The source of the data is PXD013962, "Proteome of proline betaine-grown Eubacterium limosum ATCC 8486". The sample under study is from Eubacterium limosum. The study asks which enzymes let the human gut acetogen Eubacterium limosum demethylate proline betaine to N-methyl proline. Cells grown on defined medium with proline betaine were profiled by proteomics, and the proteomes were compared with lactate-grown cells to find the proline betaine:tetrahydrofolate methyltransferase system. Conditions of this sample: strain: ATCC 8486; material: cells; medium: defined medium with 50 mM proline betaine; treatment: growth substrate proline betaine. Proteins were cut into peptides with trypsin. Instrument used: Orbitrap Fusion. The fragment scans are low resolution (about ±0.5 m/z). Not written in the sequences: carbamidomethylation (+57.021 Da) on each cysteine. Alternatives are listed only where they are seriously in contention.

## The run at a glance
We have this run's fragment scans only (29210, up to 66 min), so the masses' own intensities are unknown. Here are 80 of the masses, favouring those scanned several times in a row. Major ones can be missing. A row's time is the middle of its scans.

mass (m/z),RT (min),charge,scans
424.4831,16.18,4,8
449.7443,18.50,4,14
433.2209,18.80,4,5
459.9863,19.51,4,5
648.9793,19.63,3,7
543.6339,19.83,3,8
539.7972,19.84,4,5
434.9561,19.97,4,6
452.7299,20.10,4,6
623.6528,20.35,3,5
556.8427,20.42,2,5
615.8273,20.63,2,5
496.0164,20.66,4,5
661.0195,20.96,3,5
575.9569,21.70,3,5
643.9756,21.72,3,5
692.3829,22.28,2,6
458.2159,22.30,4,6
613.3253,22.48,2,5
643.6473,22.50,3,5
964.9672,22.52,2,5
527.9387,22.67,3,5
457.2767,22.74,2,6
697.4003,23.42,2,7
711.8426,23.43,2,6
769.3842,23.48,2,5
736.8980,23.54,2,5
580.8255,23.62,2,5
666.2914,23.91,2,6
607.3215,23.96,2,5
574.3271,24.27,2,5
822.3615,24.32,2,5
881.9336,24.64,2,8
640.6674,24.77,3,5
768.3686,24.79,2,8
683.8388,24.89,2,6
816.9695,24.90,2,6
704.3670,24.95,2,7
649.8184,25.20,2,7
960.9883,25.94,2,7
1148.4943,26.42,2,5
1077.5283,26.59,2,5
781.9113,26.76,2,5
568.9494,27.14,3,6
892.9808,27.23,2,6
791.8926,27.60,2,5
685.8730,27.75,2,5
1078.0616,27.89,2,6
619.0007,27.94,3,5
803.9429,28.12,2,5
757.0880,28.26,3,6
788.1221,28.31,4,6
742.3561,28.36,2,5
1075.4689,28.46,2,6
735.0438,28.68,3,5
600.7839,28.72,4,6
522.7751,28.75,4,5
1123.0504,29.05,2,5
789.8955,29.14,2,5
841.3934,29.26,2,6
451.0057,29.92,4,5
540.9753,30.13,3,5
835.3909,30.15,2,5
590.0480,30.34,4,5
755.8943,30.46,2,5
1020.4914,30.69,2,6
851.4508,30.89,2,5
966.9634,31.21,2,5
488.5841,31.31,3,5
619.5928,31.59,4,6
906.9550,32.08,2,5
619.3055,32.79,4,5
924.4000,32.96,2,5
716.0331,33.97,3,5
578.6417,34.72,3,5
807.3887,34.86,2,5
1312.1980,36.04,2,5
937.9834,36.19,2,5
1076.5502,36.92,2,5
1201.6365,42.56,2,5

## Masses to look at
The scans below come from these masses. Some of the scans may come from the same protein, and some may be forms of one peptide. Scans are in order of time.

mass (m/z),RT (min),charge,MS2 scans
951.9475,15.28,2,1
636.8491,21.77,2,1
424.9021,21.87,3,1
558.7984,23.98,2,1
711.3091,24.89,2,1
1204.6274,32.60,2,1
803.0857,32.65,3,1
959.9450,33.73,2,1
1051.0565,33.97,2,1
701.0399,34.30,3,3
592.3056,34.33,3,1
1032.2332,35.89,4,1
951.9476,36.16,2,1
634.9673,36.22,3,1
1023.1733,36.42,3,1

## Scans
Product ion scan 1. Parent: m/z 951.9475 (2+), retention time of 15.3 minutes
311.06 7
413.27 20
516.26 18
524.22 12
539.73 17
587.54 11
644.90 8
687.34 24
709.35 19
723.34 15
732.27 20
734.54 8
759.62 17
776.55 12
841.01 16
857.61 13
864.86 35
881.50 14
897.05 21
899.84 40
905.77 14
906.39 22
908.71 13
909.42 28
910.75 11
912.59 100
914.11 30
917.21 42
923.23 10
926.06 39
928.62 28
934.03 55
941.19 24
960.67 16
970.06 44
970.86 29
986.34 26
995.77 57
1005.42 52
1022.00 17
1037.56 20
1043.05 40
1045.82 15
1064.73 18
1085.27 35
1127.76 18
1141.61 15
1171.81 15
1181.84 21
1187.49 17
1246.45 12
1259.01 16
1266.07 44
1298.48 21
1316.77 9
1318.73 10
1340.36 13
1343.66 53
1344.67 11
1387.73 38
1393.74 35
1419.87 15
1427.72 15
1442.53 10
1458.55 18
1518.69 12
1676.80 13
Possible sequences:
1. LLAFDGCMNFFAGPTNK (99%)
Source protein: L-sorbose 1-phosphate reductase (B2M23_01700, A0AAC9QRR1)
Labelled peaks:
516.26,y5
587.54,y6
734.54,y7
759.62,b7-18
881.50,y8
995.77,y9
1005.42,b9-17
1141.61,a10
1316.77,b11
1343.66,y12
1344.67,y12 M+1
1387.73,b12
1427.72,b13-17
1458.55,y13
1676.80,y15

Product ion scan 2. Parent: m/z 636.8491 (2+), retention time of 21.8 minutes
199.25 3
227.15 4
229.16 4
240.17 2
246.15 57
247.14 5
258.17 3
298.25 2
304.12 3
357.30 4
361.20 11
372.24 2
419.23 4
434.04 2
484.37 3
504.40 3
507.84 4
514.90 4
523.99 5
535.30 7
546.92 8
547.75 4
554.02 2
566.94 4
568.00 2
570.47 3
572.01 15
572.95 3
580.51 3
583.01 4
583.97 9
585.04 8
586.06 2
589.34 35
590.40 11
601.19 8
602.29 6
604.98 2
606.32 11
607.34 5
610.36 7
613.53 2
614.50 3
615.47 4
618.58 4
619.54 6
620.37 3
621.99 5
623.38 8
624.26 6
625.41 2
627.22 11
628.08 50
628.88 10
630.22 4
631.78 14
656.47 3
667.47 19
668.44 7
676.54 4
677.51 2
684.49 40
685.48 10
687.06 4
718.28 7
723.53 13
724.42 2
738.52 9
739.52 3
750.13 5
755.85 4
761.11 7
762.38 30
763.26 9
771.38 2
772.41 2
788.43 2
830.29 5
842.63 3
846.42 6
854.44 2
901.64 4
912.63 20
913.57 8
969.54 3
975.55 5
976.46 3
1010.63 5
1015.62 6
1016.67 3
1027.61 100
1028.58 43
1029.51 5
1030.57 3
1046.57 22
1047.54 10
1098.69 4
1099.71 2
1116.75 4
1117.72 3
Possible sequences:
1. RIVVTDIDDAR (95%)
Source protein: L-sorbose 1-phosphate reductase (B2M23_01700, A0AAC9QRR1)
Labelled peaks:
229.16,y2-17
246.15,y2
361.20,y3
589.34,y5
590.40,y5 M+1
628.08,precursor-18^2
656.47,a6
667.47,b6-17
668.44,b6-17 M+1
684.49,b6
685.48,b6 M+1
788.43,y7-17
912.63,b8
913.57,b8 M+1
1010.63,b9-17
1027.61,b9
1028.58,b9 M+1

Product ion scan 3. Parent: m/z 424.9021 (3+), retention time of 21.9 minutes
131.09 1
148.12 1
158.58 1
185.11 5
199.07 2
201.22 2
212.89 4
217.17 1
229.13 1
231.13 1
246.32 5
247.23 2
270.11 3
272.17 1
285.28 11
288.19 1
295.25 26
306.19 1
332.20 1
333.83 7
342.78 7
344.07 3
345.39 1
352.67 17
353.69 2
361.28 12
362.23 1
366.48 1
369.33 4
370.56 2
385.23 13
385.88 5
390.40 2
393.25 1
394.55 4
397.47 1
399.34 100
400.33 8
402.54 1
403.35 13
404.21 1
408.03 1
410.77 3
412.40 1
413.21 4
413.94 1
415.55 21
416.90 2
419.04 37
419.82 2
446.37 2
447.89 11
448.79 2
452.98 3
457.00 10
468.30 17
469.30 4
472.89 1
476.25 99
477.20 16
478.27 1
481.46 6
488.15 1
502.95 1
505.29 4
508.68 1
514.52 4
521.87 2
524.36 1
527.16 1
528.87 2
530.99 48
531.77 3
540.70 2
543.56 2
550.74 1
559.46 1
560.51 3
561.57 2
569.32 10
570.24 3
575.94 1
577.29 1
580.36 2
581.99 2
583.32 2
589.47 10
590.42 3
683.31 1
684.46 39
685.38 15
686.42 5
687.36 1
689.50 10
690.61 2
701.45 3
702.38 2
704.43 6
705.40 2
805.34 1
The same neutral mass as scan 2, in a different charge state and at about the same time. The peaks in common include that scan's b6, y2, y3 and y5.
Possible sequences:
1. RIVVTDIDDAR (99%)
Source protein: L-sorbose 1-phosphate reductase (B2M23_01700, A0AAC9QRR1)
Labelled peaks:
246.32,y2
270.11,b2
285.28,b5^2
295.25,y5^2
342.78,b6^2
352.67,y6^2
361.28,y3
362.23,y3 M+1
369.33,b3
399.34,b7^2
403.35,y7^2
419.04,precursor-18^3
447.89,b8-18^2
452.98,y8^2
457.00,b8^2
468.30,b4
469.30,b4 M+1
476.25,y4
477.20,y4 M+1
514.52,b9^2
569.32,b5
570.24,b5 M+1
589.47,y5
590.42,y5 M+1
684.46,b6
685.38,b6 M+1
704.43,y6
705.40,y6 M+1

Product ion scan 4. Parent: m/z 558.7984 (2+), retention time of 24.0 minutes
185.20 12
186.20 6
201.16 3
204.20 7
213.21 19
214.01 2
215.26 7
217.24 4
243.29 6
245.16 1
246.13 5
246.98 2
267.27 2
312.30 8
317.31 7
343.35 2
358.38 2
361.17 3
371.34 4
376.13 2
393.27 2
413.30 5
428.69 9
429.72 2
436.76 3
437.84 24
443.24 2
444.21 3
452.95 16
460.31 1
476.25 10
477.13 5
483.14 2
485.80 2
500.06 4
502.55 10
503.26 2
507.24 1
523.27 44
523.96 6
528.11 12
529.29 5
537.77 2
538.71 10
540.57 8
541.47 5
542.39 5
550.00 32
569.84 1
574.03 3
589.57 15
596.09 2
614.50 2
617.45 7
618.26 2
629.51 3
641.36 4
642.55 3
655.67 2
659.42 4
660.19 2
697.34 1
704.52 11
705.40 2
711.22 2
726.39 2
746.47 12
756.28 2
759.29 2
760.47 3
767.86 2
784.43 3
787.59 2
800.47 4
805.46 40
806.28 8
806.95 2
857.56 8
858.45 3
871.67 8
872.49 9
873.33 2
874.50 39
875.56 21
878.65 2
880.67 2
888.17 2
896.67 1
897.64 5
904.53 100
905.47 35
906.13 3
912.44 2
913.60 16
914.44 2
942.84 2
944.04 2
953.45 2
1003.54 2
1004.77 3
Compared with scan 3, this peptide measures about 156.10 Da lighter. The peaks in common include that scan's y2, y3, y4, y6 and y8^2. Moved by the same mass: scan 3's b3 to 213.21 (b2 here), b4 to 312.30 (b3 here), b5 to 413.30 (b4 here).
Possible sequences:
1. IVVTDIDDAR (99%)
Source protein: L-sorbose 1-phosphate reductase (B2M23_01700, A0AAC9QRR1)
Labelled peaks:
185.20,a2
213.21,b2
246.13,y2
312.30,b3
361.17,y3
413.30,b4
452.95,y8^2
476.25,y4
502.55,y9^2
550.00,precursor-18^2
641.36,b6
704.52,y6
705.40,y6 M+1
805.46,y7
806.28,y7 M+1
904.53,y8
905.47,y8 M+1
1003.54,y9

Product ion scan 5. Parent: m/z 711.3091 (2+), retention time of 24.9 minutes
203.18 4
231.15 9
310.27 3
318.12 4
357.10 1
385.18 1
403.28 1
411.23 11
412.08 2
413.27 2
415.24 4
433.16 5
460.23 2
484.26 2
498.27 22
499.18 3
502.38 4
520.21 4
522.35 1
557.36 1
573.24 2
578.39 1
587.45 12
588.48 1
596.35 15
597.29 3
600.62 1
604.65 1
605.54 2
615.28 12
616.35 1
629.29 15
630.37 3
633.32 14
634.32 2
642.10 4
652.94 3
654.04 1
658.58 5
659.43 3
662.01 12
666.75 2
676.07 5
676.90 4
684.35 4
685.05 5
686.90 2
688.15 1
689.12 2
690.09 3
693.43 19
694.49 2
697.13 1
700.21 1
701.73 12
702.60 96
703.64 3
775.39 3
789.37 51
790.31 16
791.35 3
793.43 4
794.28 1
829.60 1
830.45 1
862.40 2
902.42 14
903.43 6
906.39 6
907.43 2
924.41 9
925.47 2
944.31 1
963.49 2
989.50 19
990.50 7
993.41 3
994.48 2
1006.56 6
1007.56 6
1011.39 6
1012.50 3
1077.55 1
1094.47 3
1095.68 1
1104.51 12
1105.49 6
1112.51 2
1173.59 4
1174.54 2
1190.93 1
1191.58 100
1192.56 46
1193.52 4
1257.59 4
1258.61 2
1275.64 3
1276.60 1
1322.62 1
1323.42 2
Possible sequences:
1. VMSDSICMSTYK (99%)
Source protein: L-sorbose 1-phosphate reductase (B2M23_01700, A0AAC9QRR1)
Labelled peaks:
203.18,a2
231.15,b2
310.27,y2
318.12,b3
411.23,y3
412.08,y3 M+1
415.24,b4-18
433.16,b4
498.27,y4
499.18,y4 M+1
520.21,b5
587.45,y10-18^2
596.35,y10^2
615.28,b6-18
616.35,b6-18 M+1
629.29,y5
630.37,y5 M+1
633.32,b6
634.32,b6 M+1
662.01,y11^2
702.60,precursor-18^2
775.39,b7-18
789.37,y6
790.31,y6 M+1
793.43,b7
794.28,b7 M+1
902.42,y7
903.43,y7 M+1
906.39,b8-18
907.43,b8-18 M+1
924.41,b8
925.47,b8 M+1
989.50,y8
990.50,y8 M+1
993.41,b9-18
994.48,b9-18 M+1
1011.39,b9
1012.50,b9 M+1
1094.47,b10-18
1104.51,y9
1105.49,y9 M+1
1173.59,y10-18
1191.58,y10
1192.56,y10 M+1
1257.59,b11-18
1258.61,b11-18 M+1
1275.64,b11
1276.60,b11 M+1

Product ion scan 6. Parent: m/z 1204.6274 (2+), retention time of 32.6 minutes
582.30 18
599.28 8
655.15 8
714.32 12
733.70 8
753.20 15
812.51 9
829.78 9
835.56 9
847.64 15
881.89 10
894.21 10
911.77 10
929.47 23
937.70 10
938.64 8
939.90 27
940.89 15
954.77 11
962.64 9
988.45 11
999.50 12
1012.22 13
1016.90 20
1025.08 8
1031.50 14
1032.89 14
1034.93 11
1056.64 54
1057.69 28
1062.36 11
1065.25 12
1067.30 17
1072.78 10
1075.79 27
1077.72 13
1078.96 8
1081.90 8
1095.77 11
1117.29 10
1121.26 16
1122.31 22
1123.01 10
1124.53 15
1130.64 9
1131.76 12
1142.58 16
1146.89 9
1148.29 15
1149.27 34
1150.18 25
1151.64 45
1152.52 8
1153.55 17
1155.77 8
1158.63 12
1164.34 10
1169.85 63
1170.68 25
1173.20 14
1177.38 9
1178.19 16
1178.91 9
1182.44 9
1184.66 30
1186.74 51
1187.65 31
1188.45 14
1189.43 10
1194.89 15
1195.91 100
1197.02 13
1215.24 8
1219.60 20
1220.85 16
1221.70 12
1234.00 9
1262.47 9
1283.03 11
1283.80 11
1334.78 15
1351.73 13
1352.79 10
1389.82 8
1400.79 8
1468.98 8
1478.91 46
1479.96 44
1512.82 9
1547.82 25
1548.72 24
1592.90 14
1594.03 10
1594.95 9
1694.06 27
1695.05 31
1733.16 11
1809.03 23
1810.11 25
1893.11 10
Possible sequences:
1. CPQNVDTNPVIIGHEFAGVIVK isolated at M+1 (99%)
Source protein: L-sorbose 1-phosphate reductase (B2M23_01700, A0AAC9QRR1)
Labelled peaks:
582.30,b5-17
599.28,b5
714.32,b6
847.64,y16^2
929.47,b8
954.77,y18^2
999.50,y9
1056.64,y10
1057.69,y10 M+1
1075.79,y20^2
1169.85,y11
1170.68,y11 M+1
1351.73,b12
1352.79,b12 M+1
1478.91,y14
1479.96,y14 M+1
1592.90,y15
1594.03,y15 M+1
1694.06,y16
1695.05,y16 M+1
1809.03,y17
1810.11,y17 M+1
1893.11,b17

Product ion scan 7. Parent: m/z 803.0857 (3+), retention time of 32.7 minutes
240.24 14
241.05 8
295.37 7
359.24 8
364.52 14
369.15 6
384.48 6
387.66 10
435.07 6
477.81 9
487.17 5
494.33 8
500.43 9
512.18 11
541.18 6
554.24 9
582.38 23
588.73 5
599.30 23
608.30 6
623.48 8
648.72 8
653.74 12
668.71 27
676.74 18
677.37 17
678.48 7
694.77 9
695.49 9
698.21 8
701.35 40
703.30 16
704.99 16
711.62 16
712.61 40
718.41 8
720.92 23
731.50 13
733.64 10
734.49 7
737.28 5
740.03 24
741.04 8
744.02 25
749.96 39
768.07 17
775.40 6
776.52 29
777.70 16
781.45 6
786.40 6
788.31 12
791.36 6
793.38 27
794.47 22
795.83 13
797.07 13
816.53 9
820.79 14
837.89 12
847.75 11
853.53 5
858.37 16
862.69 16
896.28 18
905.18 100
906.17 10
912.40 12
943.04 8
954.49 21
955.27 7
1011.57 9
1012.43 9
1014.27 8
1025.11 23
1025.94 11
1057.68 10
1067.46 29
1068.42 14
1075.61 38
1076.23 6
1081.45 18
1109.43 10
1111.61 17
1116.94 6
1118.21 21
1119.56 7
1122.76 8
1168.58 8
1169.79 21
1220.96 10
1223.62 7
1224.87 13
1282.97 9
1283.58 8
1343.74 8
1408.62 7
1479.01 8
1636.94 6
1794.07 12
Possible sequences:
1. CPQNVDTNPVIIGHEFAGVIVK (99%)
Source protein: L-sorbose 1-phosphate reductase (B2M23_01700, A0AAC9QRR1)
Labelled peaks:
359.24,y3
369.15,b3-17
500.43,y9^2 or b4
599.30,b5
676.74,b12^2
704.99,b13^2
733.64,y7
740.03,y14^2
749.96,y21^3
837.89,b15^2
847.75,y16^2
862.69,y8
905.18,y17^2
912.40,b8-17
954.49,y18^2
1011.57,y19^2
1025.11,b19^2
1075.61,y20^2
1081.45,b20^2
1169.79,y11
1408.62,b13
1479.01,y14

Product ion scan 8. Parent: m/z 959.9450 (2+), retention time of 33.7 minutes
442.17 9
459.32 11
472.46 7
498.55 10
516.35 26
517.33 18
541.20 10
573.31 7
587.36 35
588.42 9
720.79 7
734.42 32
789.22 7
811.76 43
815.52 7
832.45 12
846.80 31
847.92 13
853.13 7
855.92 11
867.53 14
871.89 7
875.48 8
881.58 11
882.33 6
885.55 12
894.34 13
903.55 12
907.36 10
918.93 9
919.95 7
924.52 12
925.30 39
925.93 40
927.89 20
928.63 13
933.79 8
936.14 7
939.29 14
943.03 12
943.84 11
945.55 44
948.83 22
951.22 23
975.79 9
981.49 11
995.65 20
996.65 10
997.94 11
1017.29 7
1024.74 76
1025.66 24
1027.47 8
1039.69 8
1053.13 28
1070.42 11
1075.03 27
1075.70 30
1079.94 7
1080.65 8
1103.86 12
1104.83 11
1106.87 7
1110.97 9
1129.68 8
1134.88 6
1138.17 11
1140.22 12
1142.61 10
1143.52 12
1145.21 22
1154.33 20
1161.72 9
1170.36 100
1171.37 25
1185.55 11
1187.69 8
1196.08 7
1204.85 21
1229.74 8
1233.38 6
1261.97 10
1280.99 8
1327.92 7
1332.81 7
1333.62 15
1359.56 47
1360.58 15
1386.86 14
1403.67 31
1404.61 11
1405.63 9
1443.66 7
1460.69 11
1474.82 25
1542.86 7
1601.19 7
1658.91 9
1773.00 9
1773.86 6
Against scan 1, this peptide measures about 16.00 Da heavier. Shared peaks include that scan's y5, y6, y7, y8 and y9. Shifted by that mass: that scan's b11 to 1332.81, b12 to 1403.67, y12 to 1359.56.
Possible sequences:
1. LLAFDGCM(ox)NFFAGPTNK (99%)
Source protein: L-sorbose 1-phosphate reductase (B2M23_01700, A0AAC9QRR1)
Labelled peaks:
459.32,y4
498.55,y9^2
516.35,y5
587.36,y6
588.42,y6 M+1
734.42,y7
811.76,y14^2
846.80,y15^2
881.58,y8
903.55,y16^2
924.52,b8
951.22,precursor-18^2
995.65,y9
996.65,y9 M+1
1142.61,y10
1185.55,b10
1332.81,b11
1359.56,y12
1360.58,y12 M+1
1403.67,b12
1404.61,b12 M+1
1443.66,b13-17
1460.69,b13
1658.91,b15

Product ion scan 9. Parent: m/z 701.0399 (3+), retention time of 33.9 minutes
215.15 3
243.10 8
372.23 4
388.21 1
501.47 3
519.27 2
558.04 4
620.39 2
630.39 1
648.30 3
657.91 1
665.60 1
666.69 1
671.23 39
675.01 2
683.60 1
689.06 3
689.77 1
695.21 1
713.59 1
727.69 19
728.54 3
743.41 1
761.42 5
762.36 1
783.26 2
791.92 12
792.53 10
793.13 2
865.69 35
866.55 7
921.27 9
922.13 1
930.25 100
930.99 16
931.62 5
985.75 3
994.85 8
Possible sequences:
1. LEEFELPEIREDEILVK (99%)
Source protein: L-sorbose 1-phosphate reductase (B2M23_01700, A0AAC9QRR1)
Labelled peaks:
215.15,a2
243.10,b2
372.23,b3
501.47,y8^2
519.27,b4
558.04,y9^2
648.30,b5
671.23,y11^2
727.69,y12^2
761.42,b6
762.36,b6 M+1
791.92,y13^2
865.69,y14^2
921.27,y15-18^2
930.25,y15^2
985.75,y16-18^2
994.85,y16^2

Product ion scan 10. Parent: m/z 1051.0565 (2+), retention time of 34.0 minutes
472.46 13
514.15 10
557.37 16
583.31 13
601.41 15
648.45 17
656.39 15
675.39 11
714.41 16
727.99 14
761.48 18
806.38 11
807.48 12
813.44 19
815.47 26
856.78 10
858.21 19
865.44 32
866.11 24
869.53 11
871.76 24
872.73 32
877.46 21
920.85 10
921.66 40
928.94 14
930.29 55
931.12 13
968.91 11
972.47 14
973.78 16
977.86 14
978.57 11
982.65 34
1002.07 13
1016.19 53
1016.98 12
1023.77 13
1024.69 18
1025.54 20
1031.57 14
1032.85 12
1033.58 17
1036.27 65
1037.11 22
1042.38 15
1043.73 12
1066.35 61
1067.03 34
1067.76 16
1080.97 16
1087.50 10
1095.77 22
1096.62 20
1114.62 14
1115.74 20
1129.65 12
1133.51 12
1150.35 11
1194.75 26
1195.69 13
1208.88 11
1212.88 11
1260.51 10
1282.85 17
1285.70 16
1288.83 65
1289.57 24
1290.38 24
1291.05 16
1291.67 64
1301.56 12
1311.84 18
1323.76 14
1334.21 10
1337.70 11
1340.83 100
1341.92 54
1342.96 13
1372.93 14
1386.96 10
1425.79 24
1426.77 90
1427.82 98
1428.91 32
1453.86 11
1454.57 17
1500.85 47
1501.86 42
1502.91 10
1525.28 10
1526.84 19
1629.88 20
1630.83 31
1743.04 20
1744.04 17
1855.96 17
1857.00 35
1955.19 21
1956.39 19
The same neutral mass as scan 9, in a different charge state and at about the same time. The peaks in common include that scan's b5, b6, y14^2 and y15^2.
Possible sequences:
1. LEEFELPEIREDEILVK (99%)
Source protein: L-sorbose 1-phosphate reductase (B2M23_01700, A0AAC9QRR1)
Labelled peaks:
472.46,y4
583.31,y5-18
601.41,y5
648.45,b5
761.48,b6
865.44,y14^2
930.29,y15^2
1042.38,precursor-18^2
1114.62,y9
1323.76,y11-17
1340.83,y11
1341.92,y11 M+1
1453.86,y12
1500.85,b12
1501.86,b12 M+1
1629.88,b13
1743.04,b14
1744.04,b14 M+1
1855.96,b15
1955.19,b16
1956.39,b16 M+1

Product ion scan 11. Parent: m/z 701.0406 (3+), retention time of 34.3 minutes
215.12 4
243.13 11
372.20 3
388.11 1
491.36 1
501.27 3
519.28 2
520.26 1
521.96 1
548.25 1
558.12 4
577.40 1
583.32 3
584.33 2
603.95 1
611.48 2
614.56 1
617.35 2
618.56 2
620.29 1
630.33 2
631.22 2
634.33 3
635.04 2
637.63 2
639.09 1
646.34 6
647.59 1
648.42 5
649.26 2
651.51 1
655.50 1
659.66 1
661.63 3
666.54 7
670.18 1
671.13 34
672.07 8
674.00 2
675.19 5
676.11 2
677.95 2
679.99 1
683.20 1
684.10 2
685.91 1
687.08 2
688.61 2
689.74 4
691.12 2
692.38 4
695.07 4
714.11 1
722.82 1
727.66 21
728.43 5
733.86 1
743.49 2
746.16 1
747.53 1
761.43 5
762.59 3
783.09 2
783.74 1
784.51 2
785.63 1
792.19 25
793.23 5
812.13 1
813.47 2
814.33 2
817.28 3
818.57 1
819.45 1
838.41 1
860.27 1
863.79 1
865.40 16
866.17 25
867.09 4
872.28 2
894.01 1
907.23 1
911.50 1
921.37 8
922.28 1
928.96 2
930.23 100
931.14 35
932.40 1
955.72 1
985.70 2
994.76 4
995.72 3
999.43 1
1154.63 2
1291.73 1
Same neutral mass as scan 10, at another charge and at about the same time. The peaks in common include that scan's b5, b6, y14^2 and y15^2.
Possible sequences:
1. LEEFELPEIREDEILVK (99%)
Source protein: L-sorbose 1-phosphate reductase (B2M23_01700, A0AAC9QRR1)
Labelled peaks:
215.12,a2
243.13,b2
372.20,b3
519.28,b4
558.12,y9^2
648.42,b5
649.26,b5 M+1
671.13,y11^2
727.66,y12^2
743.49,b6-18
761.43,b6
792.19,y13^2
865.40,y14^2
930.23,y15^2
994.76,y16^2

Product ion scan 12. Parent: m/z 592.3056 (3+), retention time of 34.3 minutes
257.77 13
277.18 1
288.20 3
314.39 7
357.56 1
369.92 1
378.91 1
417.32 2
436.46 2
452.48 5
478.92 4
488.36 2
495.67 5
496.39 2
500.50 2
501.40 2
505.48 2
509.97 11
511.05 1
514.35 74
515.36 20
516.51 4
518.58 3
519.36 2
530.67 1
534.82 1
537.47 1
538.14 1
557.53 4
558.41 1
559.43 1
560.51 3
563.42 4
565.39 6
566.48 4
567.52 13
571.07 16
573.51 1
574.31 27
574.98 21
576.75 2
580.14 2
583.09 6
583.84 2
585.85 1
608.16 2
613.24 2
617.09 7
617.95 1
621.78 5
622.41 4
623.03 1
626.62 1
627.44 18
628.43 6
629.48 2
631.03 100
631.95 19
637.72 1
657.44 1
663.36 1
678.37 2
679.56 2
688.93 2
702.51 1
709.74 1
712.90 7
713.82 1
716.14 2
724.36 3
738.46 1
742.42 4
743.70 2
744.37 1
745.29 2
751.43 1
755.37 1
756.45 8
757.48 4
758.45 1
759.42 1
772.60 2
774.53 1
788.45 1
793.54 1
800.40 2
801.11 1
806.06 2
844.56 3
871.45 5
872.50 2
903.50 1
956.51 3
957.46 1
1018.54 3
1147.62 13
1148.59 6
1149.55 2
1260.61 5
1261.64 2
Possible sequences:
1. DDLRLEEFELPEIR isolated at M+1 (99%)
Source protein: L-sorbose 1-phosphate reductase (B2M23_01700, A0AAC9QRR1)
Labelled peaks:
257.77,y4^2
288.20,y2
314.39,y5^2
417.32,y3
436.46,b7^2
452.48,y7^2
496.39,y4-18
509.97,b8^2
514.35,y4
515.36,y4 M+1
574.31,b9^2
627.44,y5
628.43,y5 M+1
631.03,b10^2
679.56,b11^2
716.14,y11^2
724.36,b6-18
742.42,b6
756.45,y6
757.48,y6 M+1
871.45,b7
872.50,b7 M+1
1018.54,b8
1147.62,b9
1148.59,b9 M+1
1260.61,b10
1261.64,b10 M+1

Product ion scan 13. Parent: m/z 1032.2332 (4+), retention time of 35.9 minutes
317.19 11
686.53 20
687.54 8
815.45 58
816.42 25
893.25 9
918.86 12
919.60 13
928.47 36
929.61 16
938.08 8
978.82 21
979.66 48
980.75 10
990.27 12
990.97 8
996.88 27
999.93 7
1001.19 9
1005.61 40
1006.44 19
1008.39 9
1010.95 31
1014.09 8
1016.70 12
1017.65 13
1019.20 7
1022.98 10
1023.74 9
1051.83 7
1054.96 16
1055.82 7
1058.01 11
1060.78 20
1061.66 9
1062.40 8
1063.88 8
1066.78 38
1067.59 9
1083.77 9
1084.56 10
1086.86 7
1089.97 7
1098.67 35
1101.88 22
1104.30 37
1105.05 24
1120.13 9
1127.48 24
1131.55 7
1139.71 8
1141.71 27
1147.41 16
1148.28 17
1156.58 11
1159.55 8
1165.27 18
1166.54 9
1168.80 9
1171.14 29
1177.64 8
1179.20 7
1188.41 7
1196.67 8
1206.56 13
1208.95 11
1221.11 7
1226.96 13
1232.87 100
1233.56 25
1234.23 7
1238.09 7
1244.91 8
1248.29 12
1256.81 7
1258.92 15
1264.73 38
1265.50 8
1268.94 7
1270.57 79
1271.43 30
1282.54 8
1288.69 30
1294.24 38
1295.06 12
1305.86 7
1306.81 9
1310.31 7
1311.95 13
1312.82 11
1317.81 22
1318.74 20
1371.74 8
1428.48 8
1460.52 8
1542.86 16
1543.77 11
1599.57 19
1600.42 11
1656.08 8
Possible sequences:
1. DFMADINLYNVHYTSSHIMGTTGGDNNDLIEANALAAR isolated at M+1 (55%)
2. DFMADIN(deam)LYNVHYTSSHIMGTTGGDNNDLIEANALAAR (30%)
3. DFMADINLYN(deam)VHYTSSHIMGTTGGDNNDLIEANALAAR (10%)
Deamidation and a 13C precursor both add about 1 Da.
Source protein: L-sorbose 1-phosphate reductase (B2M23_01700, A0AAC9QRR1)
Labelled peaks under the best match:
317.19,y3
686.53,y7
687.54,y7 M+1
815.45,y8
816.42,y8 M+1
928.47,y9
929.61,y9 M+1
1066.78,b29^3
1104.30,b30^3
1127.48,y22^2 or b19^2
1139.71,y11-17
1156.58,y11
1171.14,y23^2 or b32^3
1221.11,y34^3
1232.87,b34^3
1244.91,y35^3
1270.57,y12
1271.43,y12 M+1
1294.24,b36^3
1317.81,b37^3
1428.48,b26^2
1542.86,b28^2
1599.57,b29^2
1656.08,b30^2

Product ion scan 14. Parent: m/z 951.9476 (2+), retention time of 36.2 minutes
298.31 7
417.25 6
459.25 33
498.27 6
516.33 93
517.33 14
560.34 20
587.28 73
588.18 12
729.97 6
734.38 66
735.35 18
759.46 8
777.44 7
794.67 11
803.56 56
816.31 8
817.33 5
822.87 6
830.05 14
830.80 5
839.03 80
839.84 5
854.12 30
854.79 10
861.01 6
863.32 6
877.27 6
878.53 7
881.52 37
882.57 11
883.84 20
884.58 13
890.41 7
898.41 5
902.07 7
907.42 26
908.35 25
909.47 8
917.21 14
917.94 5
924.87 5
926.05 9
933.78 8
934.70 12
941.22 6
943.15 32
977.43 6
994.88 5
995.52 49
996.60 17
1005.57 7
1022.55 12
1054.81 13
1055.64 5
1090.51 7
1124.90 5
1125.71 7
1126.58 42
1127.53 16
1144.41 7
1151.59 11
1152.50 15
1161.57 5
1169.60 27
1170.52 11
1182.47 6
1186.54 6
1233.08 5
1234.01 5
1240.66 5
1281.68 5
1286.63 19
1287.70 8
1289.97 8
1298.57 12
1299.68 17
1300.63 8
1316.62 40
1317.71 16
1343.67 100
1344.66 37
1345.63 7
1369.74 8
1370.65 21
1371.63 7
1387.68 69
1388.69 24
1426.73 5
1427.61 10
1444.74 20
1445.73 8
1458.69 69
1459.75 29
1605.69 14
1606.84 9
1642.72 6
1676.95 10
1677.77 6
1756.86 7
The same precursor as scan 1, but 21 min later. Recurring here: that scan's y5, y6, y7, y8, y9, y12, y13 and y15.
Possible sequences:
1. LLAFDGCMNFFAGPTNK (99%)
Source protein: L-sorbose 1-phosphate reductase (B2M23_01700, A0AAC9QRR1)
Labelled peaks:
298.31,b3
417.25,a4
459.25,y4
516.33,y5
517.33,y5 M+1
560.34,b5
587.28,y6
588.18,y6 M+1
729.97,y13^2
734.38,y7
735.35,y7 M+1
759.46,b7-18
777.44,b7
803.56,y14^2
830.05,y15-18^2
839.03,y15^2
881.52,y8
882.57,y8 M+1
890.41,b8-18
943.15,precursor-18^2
977.43,y9-18
995.52,y9
996.60,y9 M+1
1005.57,b9-17
1022.55,b9
1126.58,y10
1127.53,y10 M+1
1151.59,b10-18
1152.50,b10-17
1169.60,b10
1170.52,b10 M+1
1286.63,y11
1287.70,y11 M+1
1298.57,b11-18
1299.68,b11-17
1300.63,b11-17 M+1
1316.62,b11
1317.71,b11 M+1
1343.67,y12
1344.66,y12 M+1
1369.74,b12-18
1370.65,b12-17
1371.63,b12-17 M+1
1387.68,b12
1388.69,b12 M+1
1426.73,b13-18
1427.61,b13-17
1444.74,b13
1445.73,b13 M+1
1458.69,y13
1459.75,y13 M+1
1605.69,y14
1606.84,y14 M+1
1642.72,b15
1676.95,y15
1677.77,y15 M+1
1756.86,b16

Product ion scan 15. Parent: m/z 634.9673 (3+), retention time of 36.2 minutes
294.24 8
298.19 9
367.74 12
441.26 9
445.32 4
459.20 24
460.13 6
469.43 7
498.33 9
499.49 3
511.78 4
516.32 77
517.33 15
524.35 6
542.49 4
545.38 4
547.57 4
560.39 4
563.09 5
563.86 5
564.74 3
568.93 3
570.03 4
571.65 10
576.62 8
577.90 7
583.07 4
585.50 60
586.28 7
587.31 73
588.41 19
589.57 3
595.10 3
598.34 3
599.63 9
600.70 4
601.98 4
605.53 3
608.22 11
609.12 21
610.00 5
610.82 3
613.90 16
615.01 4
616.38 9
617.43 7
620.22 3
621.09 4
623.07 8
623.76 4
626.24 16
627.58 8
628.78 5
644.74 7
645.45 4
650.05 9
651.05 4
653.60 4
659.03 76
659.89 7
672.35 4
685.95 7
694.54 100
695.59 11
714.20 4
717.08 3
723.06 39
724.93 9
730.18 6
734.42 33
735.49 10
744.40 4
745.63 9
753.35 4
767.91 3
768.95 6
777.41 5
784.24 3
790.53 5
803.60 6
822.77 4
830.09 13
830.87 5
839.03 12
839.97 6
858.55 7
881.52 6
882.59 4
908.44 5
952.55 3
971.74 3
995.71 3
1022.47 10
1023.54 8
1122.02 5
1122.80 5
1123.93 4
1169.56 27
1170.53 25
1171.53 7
The same neutral mass as scan 1, at another charge, but 21 min later. Recurring here: that scan's y5, y6, y7 and y8.
Possible sequences:
1. LLAFDGCMNFFAGPTNK (99%)
Source protein: L-sorbose 1-phosphate reductase (B2M23_01700, A0AAC9QRR1)
Labelled peaks:
294.24,y6^2
298.19,b3
367.74,y7^2
441.26,y8^2 or y4-18
445.32,b4
459.20,y4
460.13,y4 M+1
498.33,y9^2 or y5-18
516.32,y5
517.33,y5 M+1
560.39,b5
563.86,y10^2
585.50,b10^2
587.31,y6
588.41,y6 M+1
650.05,b11-18^2
659.03,b11^2
672.35,y12^2
694.54,b12^2
723.06,b13^2
734.42,y7
735.49,y7 M+1
777.41,b7
830.09,y15-18^2
839.03,y15^2
881.52,y8
882.59,y8 M+1
908.44,b8
1022.47,b9
1023.54,b9 M+1
1169.56,b10
1170.53,b10 M+1

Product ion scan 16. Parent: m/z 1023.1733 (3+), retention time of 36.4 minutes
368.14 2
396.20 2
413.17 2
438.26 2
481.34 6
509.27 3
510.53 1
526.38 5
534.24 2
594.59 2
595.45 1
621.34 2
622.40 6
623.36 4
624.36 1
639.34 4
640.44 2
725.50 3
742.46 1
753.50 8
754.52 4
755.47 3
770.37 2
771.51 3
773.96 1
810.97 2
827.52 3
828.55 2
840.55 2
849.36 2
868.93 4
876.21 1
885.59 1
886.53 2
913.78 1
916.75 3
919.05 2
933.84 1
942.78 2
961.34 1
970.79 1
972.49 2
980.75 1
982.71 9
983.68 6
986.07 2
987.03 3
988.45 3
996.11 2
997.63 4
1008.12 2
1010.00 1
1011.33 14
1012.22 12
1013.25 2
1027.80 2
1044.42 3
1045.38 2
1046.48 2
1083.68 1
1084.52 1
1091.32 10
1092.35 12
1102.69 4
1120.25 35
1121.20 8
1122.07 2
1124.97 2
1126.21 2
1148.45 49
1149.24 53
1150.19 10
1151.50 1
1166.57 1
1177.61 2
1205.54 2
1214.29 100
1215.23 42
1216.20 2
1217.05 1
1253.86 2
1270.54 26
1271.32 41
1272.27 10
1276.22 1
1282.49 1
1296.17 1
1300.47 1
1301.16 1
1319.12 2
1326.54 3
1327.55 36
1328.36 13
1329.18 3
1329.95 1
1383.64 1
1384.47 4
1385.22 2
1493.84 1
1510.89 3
Possible sequences:
1. AGGNILIMGGCGPMGLGAVEYGLN(deam)FENKPK isolated at M+2 (45%)
2. AGGNILIMGGCGPMGLGAVEYGLNFEN(deam)KPK isolated at M+2 (45%)
Source protein: L-sorbose 1-phosphate reductase (B2M23_01700, A0AAC9QRR1)
Labelled peaks under the best match:
413.17,b5
509.27,b6-17
526.38,b6
622.40,b7-17
639.34,b7
640.44,b7 M+1
753.50,b8-17
754.52,b8-17 M+1
770.37,b8
827.52,b9
840.55,y15^2
868.93,y16^2
982.71,y18^2
1011.33,y19^2
1044.42,b11
1091.32,y20^2
1120.25,y21^2
1148.45,y22^2
1214.29,y23^2
1270.54,y24^2
1327.55,y25^2

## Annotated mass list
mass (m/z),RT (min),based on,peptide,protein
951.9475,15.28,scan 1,LLAFDGCMNFFAGPTNK,L-sorbose 1-phosphate reductase (A0AAC9QRR1)
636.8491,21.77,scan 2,RIVVTDIDDAR,L-sorbose 1-phosphate reductase (A0AAC9QRR1)
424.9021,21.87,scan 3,RIVVTDIDDAR,L-sorbose 1-phosphate reductase (A0AAC9QRR1)
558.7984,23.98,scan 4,IVVTDIDDAR,L-sorbose 1-phosphate reductase (A0AAC9QRR1)
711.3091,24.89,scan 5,VMSDSICMSTYK,L-sorbose 1-phosphate reductase (A0AAC9QRR1)
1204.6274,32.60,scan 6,CPQNVDTNPVIIGHEFAGVIVK isolated at M+1,L-sorbose 1-phosphate reductase (A0AAC9QRR1)
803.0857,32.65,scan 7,CPQNVDTNPVIIGHEFAGVIVK,L-sorbose 1-phosphate reductase (A0AAC9QRR1)
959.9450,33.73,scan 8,LLAFDGCM(ox)NFFAGPTNK,L-sorbose 1-phosphate reductase (A0AAC9QRR1)
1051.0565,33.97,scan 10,LEEFELPEIREDEILVK,L-sorbose 1-phosphate reductase (A0AAC9QRR1)
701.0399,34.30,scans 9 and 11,LEEFELPEIREDEILVK,L-sorbose 1-phosphate reductase (A0AAC9QRR1)
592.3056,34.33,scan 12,DDLRLEEFELPEIR isolated at M+1,L-sorbose 1-phosphate reductase (A0AAC9QRR1)
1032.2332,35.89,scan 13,DFMADINLYNVHYTSSHIMGTTGGDNNDLIEANALAAR isolated at M+1 (uncertain),L-sorbose 1-phosphate reductase (A0AAC9QRR1)
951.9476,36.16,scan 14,LLAFDGCMNFFAGPTNK,L-sorbose 1-phosphate reductase (A0AAC9QRR1)
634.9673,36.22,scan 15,LLAFDGCMNFFAGPTNK,L-sorbose 1-phosphate reductase (A0AAC9QRR1)
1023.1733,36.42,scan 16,AGGNILIMGGCGPMGLGAVEYGLN(deam)FENKPK isolated at M+2 (uncertain),L-sorbose 1-phosphate reductase (A0AAC9QRR1)

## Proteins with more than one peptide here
- Scans 1, 2, 3, 4, 5, 6, 7, 8, 9, 10, 11, 12, 13, 14, 15 and 16: 9 peptides of L-sorbose 1-phosphate reductase (B2M23_01700, A0AAC9QRR1). These scans cover residues 12-44, 55-76, 175-215 and 278-332 of its 423 residues.